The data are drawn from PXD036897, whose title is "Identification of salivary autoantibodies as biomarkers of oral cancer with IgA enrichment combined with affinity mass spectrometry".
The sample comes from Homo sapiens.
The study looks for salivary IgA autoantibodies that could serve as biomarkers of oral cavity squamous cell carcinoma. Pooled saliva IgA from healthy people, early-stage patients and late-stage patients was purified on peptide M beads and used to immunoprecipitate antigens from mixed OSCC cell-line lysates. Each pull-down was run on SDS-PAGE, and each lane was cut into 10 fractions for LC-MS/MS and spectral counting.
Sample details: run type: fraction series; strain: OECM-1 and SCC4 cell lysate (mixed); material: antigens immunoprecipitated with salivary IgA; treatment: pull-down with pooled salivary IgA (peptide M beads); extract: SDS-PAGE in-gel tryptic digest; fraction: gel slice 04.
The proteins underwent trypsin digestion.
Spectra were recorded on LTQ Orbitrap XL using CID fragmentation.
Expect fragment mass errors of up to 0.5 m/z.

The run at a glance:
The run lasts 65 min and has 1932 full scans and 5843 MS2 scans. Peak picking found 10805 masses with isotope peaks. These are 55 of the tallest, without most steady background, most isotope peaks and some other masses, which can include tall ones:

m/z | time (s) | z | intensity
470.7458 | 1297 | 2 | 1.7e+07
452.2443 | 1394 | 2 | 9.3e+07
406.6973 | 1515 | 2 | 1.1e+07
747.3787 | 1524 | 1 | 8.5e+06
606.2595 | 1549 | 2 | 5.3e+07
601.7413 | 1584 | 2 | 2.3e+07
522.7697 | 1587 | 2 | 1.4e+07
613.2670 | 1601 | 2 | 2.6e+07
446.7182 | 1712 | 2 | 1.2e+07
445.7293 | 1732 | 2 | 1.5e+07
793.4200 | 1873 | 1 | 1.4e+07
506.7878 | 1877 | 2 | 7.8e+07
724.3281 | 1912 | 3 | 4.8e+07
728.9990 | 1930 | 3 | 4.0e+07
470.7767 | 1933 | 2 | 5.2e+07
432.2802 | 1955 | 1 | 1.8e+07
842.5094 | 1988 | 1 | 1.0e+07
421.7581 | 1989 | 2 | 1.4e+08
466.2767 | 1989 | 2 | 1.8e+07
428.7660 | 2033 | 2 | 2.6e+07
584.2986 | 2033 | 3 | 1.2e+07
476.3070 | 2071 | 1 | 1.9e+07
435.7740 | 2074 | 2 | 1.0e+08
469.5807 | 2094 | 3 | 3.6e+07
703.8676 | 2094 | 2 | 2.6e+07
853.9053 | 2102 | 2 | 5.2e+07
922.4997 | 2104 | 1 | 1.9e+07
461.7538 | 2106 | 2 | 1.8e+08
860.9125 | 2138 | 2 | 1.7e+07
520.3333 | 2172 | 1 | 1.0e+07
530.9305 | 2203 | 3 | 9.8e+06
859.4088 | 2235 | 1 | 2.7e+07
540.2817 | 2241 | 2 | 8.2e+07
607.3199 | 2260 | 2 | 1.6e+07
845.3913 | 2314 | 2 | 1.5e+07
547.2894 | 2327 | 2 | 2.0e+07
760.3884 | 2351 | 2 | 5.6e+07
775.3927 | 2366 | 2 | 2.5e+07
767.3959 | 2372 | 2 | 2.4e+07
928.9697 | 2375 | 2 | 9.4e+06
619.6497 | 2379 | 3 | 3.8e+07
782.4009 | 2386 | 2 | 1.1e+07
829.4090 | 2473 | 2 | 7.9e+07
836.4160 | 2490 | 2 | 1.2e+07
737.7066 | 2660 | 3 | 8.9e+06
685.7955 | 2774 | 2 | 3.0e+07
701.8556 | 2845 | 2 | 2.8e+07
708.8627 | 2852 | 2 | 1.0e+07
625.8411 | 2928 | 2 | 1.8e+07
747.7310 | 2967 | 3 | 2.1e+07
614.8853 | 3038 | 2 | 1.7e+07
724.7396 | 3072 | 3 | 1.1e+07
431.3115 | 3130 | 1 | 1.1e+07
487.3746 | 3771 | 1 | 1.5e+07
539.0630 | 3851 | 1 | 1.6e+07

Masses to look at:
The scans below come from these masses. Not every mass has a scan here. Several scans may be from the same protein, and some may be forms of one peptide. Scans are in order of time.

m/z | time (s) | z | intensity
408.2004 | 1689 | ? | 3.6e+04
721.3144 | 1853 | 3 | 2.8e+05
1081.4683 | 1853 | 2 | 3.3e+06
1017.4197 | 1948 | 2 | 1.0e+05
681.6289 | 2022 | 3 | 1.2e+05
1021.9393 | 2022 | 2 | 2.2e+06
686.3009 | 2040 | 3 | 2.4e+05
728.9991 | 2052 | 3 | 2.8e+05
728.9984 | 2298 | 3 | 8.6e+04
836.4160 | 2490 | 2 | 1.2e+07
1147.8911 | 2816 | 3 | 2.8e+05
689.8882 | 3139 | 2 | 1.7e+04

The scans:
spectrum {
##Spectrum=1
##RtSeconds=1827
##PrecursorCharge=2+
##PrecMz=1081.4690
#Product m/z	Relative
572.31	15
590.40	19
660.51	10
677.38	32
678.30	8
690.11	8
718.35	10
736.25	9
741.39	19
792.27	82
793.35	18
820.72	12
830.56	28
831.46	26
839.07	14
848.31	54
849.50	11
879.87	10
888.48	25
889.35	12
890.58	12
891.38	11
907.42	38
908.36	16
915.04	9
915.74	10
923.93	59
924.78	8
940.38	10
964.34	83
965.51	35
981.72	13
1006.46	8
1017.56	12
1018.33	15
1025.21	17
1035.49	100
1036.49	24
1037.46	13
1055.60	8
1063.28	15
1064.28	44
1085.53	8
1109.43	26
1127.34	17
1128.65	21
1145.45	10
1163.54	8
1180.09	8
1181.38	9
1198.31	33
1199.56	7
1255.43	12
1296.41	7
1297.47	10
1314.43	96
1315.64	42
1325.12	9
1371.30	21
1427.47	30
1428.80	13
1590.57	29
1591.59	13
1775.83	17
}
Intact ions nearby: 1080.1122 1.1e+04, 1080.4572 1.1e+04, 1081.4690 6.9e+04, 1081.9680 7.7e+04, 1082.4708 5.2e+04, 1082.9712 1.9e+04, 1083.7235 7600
Peak annotations: y5 at 590.40, y6 at 677.38, y7 at 792.27, y8 at 907.42, y9 at 964.34, y10 at 1035.49, y11 at 1163.54, y12 at 1314.43, y13 at 1427.47, y14 at 1590.57, y16 at 1775.83, y16++ at 888.48, y17++ at 923.93, b8 at 848.31, b10 at 1127.34, b11 at 1198.31, b12 at 1255.43, y10-NH3 at 1018.33, y11-H2O at 1145.45, y12-H2O at 1296.41, y12-NH3 at 1297.47, b7-NH3 at 718.35, b10-H2O at 1109.43, b11-NH3 at 1181.38, b6 or y5-H2O at 572.31, y6 13C at 678.30, y7 13C at 793.35, b8 13C at 849.50, y8 13C at 908.36, y9 13C at 965.51, y10 13C at 1036.49, y14 13C at 1591.59
Top candidate: LSDAGQYLC[Trioxidation]QAGDDSNSNKK
Probability: 0.90
From: Polymeric immunoglobulin receptor (PIGR, P01833)

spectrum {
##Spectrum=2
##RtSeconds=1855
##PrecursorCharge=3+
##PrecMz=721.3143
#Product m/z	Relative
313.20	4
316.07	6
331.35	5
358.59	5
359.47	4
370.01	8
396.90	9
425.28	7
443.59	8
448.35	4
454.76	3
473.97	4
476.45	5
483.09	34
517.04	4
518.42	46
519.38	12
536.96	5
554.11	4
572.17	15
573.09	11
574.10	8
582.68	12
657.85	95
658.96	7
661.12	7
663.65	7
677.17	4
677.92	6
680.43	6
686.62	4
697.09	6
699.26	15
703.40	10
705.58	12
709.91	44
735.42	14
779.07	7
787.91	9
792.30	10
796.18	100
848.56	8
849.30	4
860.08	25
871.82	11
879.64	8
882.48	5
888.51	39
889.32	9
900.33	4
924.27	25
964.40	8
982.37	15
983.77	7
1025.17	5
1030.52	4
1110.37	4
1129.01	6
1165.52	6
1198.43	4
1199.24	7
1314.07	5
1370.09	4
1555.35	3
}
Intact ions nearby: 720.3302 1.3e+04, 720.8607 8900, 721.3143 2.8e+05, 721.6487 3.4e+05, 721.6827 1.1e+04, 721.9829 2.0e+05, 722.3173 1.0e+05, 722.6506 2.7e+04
The same neutral mass as scan 1, at another charge and at about the same time. Recurring here: that scan's b8, b11, y7, y9, y16++ and y17++.
Peak annotations: y7 at 792.30, y7++ at 396.90, y9 at 964.40, y9++ at 483.09, y10++ at 518.42, y11++ at 582.68, y12++ at 657.85, y14++ at 796.18, y15++ at 860.08, y16++ at 888.51, y17++ at 924.27, y19++ at 1025.17, b3 at 316.07, b6 at 572.17, b7 at 735.42, b8 at 848.56, b11 at 1198.43, b9-NH3 at 982.37, b10-NH3 at 1110.37, y13-H2O++ or y13-NH3++ at 705.58
Top candidate: LSDAGQYLC[Trioxidation]QAGDDSNSNKK
Probability: 0.90
From: Polymeric immunoglobulin receptor (PIGR, P01833)

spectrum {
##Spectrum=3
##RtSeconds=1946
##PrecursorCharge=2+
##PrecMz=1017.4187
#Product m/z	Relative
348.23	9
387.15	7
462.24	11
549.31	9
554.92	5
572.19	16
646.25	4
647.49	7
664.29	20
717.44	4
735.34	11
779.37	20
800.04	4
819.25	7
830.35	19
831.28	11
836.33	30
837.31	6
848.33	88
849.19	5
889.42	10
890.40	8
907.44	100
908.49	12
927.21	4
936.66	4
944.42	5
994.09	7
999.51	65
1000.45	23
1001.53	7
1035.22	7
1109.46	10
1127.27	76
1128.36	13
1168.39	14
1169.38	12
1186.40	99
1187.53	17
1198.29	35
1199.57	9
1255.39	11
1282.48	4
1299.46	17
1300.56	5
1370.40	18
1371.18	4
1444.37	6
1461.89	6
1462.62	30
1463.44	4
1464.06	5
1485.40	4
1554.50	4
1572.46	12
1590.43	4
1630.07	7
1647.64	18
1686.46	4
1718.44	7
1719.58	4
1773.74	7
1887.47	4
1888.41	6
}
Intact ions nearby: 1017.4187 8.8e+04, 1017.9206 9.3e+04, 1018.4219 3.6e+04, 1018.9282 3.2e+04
Relative to scan 2, this peptide measures about 128.10 Da lighter. The peaks in common include that scan's b6, b7, b8 and b11. Moved by the same mass: scan 2's y7 to 664.29 (y6 here), y9 to 836.33 (y8 here).
Peak annotations: y3 at 348.23, y4 at 462.24, y5 at 549.31, y6 at 664.29, y7 at 779.37, y8 at 836.33, y9 at 907.44, y10 at 1035.22, y11 at 1186.40, y12 at 1299.46, y13 at 1462.62, y14 at 1590.43, y15 at 1647.64, b4 at 387.15, b6 at 572.19, b7 at 735.34, b8 at 848.33, b9 at 999.51, b10 at 1127.27, b11 at 1198.29, b12 at 1255.39, b13 at 1370.40, b14 at 1485.40, b15 at 1572.46, b16 at 1686.46, b17 at 1773.74, y6-H2O at 646.25, y8-NH3 at 819.25, y9-H2O at 889.42, y11-H2O at 1168.39, y12-NH3 at 1282.48, b7-H2O at 717.44, b8-H2O at 830.35, b10-H2O at 1109.46, b15-H2O at 1554.50, y8 13C at 837.31, b8 13C at 849.19, y9 13C at 908.49, b9 13C at 1000.45, b10 13C at 1128.36, y11-H2O 13C at 1169.38, y11 13C at 1187.53, y12 13C at 1300.56, y13 13C at 1463.44
Top candidate: LSDAGQYLC[Trioxidation]QAGDDSNSNK
Probability: 0.90
From: Polymeric immunoglobulin receptor (PIGR, P01833)

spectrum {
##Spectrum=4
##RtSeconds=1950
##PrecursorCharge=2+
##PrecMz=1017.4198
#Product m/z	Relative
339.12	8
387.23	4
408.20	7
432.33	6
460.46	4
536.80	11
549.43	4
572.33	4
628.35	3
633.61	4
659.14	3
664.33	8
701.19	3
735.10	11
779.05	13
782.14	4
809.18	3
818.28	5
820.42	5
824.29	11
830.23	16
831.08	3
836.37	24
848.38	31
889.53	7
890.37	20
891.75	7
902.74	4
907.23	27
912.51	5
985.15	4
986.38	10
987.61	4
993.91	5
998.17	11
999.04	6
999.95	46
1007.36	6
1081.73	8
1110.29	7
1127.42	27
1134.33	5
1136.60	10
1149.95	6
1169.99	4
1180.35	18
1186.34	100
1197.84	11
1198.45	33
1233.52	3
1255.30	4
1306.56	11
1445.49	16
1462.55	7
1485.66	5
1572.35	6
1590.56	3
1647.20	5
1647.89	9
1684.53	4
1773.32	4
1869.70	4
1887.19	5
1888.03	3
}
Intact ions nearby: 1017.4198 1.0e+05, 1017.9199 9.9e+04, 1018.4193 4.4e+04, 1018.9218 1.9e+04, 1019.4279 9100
Same precursor as scan 3 and at about the same time. Shared peaks include that scan's y6, y7, y8, y9, y11, y13, y14 and y15.
Peak annotations: y5 at 549.43, y6 at 664.33, y7 at 779.05, y8 at 836.37, y9 at 907.23, y11 at 1186.34, y13 at 1462.55, y14 at 1590.56, y15 at 1647.89, y15++ at 824.29, b4 at 387.23, b6 at 572.33, b7 at 735.10, b8 at 848.38, b10 at 1127.42, b11 at 1198.45, b12 at 1255.30, b14 at 1485.66, y8-H2O at 818.28, y9-NH3 at 890.37, y13-NH3 at 1445.49, b8-H2O at 830.23, b10-NH3 at 1110.29, b11-H2O at 1180.35, b18-H2O at 1869.70, a8 at 820.42, b8-H2O 13C at 831.08
Top candidate: LSDAGQYLC[Trioxidation]QAGDDSNSNK
Probability: 0.90
From: Polymeric immunoglobulin receptor (PIGR, P01833)

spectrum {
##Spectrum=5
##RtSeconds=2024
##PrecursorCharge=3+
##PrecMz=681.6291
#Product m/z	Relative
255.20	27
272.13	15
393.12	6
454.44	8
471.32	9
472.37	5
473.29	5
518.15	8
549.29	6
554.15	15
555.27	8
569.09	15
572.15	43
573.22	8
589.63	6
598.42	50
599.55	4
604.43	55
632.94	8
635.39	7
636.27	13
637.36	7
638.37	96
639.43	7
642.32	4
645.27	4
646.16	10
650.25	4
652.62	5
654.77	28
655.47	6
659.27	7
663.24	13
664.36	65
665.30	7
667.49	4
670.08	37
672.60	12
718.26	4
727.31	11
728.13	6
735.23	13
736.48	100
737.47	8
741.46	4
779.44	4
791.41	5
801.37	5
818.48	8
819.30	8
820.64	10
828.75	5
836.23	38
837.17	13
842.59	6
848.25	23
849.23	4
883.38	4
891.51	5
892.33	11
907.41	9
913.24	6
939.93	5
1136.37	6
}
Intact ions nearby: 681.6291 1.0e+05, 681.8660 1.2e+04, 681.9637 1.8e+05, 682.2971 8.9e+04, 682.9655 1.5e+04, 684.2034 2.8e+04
Compared with scan 4, this peptide measures about 9.04 Da heavier. Shared peaks include scan 4's b6, b7, y5, y6, y8 and y9. Shifted by that mass, divided by the ion's charge: that scan's b10 to 1136.37, y15++ to 828.75.
Peak annotations: y5 at 549.29, y6 at 664.36, y8 at 836.23, y9 at 907.41, y9++ at 454.44, y10++ at 518.15, y11++ at 598.42, y12++ at 654.77, y13++ at 736.48, y15++ at 828.75, b6 at 572.15, b7 at 735.23, b10 at 1136.37, b10++ at 569.09, b11++ at 604.43, b17++ at 892.33, y13-H2O++ at 727.31, b6-H2O at 554.15, b7-NH3 at 718.26, b18-H2O++ at 939.93, b8 or b16++ at 848.25, b6 13C at 573.22, y6 13C at 665.30, y8 13C at 837.17
Top candidate: LSDAGQYLC[Carbamidomethyl]QAGDDSNSNK
Probability: 0.99
From: Polymeric immunoglobulin receptor (PIGR, P01833)

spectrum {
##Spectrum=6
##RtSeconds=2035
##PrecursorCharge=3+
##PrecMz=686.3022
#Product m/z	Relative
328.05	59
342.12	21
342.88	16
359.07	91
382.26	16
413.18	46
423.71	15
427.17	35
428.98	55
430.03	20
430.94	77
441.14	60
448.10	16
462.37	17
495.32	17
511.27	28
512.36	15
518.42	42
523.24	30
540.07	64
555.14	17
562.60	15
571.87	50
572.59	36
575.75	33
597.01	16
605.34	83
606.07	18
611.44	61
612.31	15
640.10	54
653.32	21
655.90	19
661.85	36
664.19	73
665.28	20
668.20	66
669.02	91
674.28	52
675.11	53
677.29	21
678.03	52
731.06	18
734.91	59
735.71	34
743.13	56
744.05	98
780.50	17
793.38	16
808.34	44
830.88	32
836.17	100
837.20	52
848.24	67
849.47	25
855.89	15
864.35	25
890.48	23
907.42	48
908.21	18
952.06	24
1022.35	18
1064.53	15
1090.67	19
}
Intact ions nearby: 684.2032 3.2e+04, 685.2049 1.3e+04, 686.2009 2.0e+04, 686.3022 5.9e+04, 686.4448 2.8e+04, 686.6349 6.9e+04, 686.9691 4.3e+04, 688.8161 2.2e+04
Peak annotations: y6 at 664.19, y8 at 836.17, y9 at 907.42, y10++ at 518.42, y11++ at 605.34, y12++ at 661.85, y13++ at 743.13, b8 at 848.24, b9 at 1022.35, b10++ at 575.75, b11++ at 611.44, b12++ at 640.10, b6-NH3 at 555.14, y6 13C at 665.28, y8 13C at 837.20
Top candidate: LSDAGQYLC[Propionamide]QAGDDSNSNK
Probability: 0.40
From: Polymeric immunoglobulin receptor (PIGR, P01833), if the peptide is right

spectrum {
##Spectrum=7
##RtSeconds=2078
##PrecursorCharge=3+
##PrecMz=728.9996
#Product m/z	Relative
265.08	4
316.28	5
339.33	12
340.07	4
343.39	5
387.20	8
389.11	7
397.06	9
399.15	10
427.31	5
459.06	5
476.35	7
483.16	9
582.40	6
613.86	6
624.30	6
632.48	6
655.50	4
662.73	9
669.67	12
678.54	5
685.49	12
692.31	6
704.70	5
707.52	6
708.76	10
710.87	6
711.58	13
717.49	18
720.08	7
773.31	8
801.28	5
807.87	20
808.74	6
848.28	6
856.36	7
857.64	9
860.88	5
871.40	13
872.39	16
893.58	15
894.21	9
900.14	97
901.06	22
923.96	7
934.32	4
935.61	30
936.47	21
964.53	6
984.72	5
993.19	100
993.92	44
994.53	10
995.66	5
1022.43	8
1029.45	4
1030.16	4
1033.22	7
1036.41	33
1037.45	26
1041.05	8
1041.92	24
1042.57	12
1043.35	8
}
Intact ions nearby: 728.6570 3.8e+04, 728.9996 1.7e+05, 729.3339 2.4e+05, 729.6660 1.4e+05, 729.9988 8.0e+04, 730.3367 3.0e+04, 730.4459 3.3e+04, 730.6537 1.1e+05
Compared with scan 1, the neutral mass is about 23.05 Da heavier. The peaks in common include that scan's b8 and y9. Shifted by that mass, divided by the ion's charge: scan 1's y16++ to 900.14, y17++ to 935.61.
Peak annotations: y3 at 389.11, y4 at 476.35, y6++ at 339.33, y9 at 964.53, y11++ at 582.40, y12++ at 669.67, y15++ at 871.40, y16++ at 900.14, y17++ at 935.61, y18++ at 993.19, y19++ at 1036.41, b3 at 316.28, b4 at 387.20, b8 at 848.28, b9 at 1022.43, a9 at 994.53
Top candidate: LSDAGQYLC[Propionamide]QAGDDSNSNKK
Probability: 0.90
From: Polymeric immunoglobulin receptor (PIGR, P01833)

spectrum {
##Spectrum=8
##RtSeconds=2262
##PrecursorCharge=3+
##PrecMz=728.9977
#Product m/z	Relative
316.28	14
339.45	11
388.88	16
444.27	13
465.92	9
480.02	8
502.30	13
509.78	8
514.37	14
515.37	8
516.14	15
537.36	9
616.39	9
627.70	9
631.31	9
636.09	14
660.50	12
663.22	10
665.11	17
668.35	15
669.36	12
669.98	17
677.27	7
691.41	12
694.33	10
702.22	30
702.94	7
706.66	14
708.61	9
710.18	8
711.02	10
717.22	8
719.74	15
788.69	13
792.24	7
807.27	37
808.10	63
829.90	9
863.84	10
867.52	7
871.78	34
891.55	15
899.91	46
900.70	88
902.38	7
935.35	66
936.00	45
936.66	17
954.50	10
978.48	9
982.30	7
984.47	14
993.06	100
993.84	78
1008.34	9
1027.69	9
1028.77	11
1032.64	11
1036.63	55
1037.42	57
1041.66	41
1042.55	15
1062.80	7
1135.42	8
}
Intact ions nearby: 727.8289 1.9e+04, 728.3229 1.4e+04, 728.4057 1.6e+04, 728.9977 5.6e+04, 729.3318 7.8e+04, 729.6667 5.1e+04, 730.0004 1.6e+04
Peak annotations: none
Top candidate: no confident match

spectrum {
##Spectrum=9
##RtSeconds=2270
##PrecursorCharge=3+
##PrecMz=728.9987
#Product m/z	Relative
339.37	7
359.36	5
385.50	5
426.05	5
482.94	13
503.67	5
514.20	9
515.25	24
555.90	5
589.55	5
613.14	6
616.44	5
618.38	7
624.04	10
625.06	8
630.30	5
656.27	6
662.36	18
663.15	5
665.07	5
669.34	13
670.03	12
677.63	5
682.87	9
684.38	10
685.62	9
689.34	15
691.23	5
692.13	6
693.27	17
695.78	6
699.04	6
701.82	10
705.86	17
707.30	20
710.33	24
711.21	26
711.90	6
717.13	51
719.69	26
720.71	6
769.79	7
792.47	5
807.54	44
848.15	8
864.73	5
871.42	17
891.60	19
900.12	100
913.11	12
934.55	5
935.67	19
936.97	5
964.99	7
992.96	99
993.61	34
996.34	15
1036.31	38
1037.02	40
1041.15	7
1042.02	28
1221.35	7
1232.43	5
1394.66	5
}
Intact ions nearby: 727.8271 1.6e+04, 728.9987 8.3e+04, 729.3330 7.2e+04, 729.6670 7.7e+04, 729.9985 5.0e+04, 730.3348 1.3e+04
Peak annotations: none
Top candidate: no reliable match

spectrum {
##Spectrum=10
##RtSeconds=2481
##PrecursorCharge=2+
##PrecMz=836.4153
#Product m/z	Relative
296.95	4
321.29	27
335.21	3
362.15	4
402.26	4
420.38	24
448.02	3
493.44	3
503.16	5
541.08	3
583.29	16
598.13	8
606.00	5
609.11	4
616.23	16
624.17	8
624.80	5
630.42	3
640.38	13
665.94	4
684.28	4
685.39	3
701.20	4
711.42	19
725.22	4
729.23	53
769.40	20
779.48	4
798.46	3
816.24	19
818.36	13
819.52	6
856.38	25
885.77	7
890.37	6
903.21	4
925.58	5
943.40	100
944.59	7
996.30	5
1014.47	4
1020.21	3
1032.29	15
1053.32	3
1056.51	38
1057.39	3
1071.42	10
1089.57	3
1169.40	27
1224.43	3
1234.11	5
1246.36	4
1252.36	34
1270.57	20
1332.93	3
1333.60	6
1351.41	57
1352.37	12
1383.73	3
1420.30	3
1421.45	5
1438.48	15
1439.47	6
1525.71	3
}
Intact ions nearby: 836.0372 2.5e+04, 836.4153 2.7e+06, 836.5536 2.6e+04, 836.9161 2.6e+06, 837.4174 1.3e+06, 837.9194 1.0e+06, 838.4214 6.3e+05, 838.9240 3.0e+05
Peak annotations: y3 at 321.29, y4 at 420.38, y5 at 583.29, y6 at 640.38, y7 at 769.40, y8 at 856.38, y9 at 943.40, y10 at 1056.51, y11 at 1169.40, y12 at 1270.57, y13 at 1383.73, y14++ at 779.48, b5 at 503.16, b6 at 616.23, b7 at 729.23, b8 at 816.24, b9 at 903.21, b10 at 1032.29, b11 at 1089.57, b12 at 1252.36, b13 at 1351.41, b14 at 1438.48, b15 at 1525.71, b6-H2O at 598.13, b7-H2O at 711.42, b8-H2O at 798.46, b10-H2O at 1014.47, b11-H2O at 1071.42, b13-H2O at 1333.60, a7 at 701.20, a12 at 1224.43, y9 13C at 944.59, y10 13C at 1057.39, b13 13C at 1352.37, b14 13C at 1439.47
Top candidate: GGC[Propionamide]ITLISSEGYVSSK
Probability: 0.90
From: Polymeric immunoglobulin receptor (PIGR, P01833)

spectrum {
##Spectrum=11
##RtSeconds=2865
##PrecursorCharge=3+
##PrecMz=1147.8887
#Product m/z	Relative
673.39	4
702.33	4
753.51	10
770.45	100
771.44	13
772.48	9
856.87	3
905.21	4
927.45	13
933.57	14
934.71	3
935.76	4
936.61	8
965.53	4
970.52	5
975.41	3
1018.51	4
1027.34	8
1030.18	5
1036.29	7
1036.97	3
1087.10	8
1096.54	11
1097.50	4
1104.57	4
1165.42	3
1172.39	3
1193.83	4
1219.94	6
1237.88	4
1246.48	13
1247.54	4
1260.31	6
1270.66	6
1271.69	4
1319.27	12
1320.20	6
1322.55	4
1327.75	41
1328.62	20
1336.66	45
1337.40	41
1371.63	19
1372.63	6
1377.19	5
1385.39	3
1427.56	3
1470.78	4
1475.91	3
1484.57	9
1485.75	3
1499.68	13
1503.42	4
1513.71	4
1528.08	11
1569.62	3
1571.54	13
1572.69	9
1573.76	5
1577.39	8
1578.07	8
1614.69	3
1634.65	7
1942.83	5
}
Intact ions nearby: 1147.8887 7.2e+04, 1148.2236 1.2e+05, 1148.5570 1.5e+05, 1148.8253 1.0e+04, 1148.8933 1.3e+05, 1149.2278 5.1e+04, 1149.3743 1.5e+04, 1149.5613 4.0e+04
Peak annotations: none
Top candidate: unidentified

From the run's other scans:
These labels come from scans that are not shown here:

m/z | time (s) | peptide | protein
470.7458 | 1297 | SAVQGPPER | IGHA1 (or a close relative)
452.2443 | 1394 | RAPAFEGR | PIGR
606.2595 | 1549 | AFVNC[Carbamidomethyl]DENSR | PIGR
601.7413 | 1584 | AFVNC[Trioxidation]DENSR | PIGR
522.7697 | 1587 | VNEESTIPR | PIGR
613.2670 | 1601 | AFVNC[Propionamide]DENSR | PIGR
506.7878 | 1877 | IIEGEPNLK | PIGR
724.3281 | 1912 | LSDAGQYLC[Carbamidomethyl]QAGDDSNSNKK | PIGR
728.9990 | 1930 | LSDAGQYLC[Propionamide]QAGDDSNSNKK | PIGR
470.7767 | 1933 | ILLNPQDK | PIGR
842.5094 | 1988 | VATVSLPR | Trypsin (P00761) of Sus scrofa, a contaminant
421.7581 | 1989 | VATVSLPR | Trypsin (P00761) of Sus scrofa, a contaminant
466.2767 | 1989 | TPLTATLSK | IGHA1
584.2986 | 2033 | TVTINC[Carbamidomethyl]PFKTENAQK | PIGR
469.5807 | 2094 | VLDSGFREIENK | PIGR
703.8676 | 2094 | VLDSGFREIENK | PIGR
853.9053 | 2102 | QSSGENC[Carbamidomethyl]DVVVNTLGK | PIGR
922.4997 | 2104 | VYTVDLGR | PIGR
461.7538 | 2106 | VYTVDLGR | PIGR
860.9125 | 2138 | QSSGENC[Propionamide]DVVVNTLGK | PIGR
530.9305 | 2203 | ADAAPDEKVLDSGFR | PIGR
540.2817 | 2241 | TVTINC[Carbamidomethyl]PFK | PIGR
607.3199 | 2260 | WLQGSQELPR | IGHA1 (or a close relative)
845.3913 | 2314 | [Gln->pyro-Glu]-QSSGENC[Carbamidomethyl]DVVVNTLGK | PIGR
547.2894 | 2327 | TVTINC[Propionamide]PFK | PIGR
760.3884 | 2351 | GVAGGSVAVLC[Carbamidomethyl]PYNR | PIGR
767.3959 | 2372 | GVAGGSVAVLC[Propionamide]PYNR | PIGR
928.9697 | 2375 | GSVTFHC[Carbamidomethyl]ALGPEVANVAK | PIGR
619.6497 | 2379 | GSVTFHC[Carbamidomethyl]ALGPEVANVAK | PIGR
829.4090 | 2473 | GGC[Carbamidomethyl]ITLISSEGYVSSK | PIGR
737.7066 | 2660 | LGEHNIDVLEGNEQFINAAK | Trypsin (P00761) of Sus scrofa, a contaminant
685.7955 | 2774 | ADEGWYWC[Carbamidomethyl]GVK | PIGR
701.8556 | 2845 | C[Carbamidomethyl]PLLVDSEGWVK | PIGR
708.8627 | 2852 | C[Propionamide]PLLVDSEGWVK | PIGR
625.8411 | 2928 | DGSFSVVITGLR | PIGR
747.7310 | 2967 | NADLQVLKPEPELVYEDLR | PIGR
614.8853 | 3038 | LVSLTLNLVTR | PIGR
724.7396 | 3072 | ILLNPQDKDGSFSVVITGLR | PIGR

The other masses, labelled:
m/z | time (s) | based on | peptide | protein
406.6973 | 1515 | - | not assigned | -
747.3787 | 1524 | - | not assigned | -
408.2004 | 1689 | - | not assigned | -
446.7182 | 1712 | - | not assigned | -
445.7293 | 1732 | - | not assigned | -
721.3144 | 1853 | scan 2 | LSDAGQYLC[Trioxidation]QAGDDSNSNKK | PIGR
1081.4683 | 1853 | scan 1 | LSDAGQYLC[Trioxidation]QAGDDSNSNKK | PIGR
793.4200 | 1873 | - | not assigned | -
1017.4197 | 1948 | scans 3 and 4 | LSDAGQYLC[Trioxidation]QAGDDSNSNK | PIGR
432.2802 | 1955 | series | likely an ethoxylated polymer, one of a series with steps of C2H4O | -
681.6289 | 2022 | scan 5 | LSDAGQYLC[Carbamidomethyl]QAGDDSNSNK | PIGR
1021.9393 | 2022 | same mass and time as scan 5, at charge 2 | LSDAGQYLC[Carbamidomethyl]QAGDDSNSNK | PIGR
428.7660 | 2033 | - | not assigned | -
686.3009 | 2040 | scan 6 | LSDAGQYLC[Propionamide]QAGDDSNSNK (only a guess) | PIGR, if the peptide is right
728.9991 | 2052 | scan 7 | LSDAGQYLC[Propionamide]QAGDDSNSNKK | PIGR
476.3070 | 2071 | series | likely an ethoxylated polymer, one of a series with steps of C2H4O | -
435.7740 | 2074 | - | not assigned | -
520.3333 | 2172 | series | likely an ethoxylated polymer, one of a series with steps of C2H4O | -
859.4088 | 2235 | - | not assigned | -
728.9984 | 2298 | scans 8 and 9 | not assigned | -
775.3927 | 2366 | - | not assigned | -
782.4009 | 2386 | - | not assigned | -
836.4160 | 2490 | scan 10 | GGC[Propionamide]ITLISSEGYVSSK | PIGR
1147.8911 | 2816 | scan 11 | not assigned | -
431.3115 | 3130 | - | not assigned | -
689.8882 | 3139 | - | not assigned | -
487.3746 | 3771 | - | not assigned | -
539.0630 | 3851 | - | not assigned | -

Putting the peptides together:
- Scans 1, 2, 3, 4, 5, 7 and 10: 3 peptides of Polymeric immunoglobulin receptor (PIGR, P01833). These scans cover residues 62-77 and 212-231 of its 764 residues. Scan 6 may belong here too.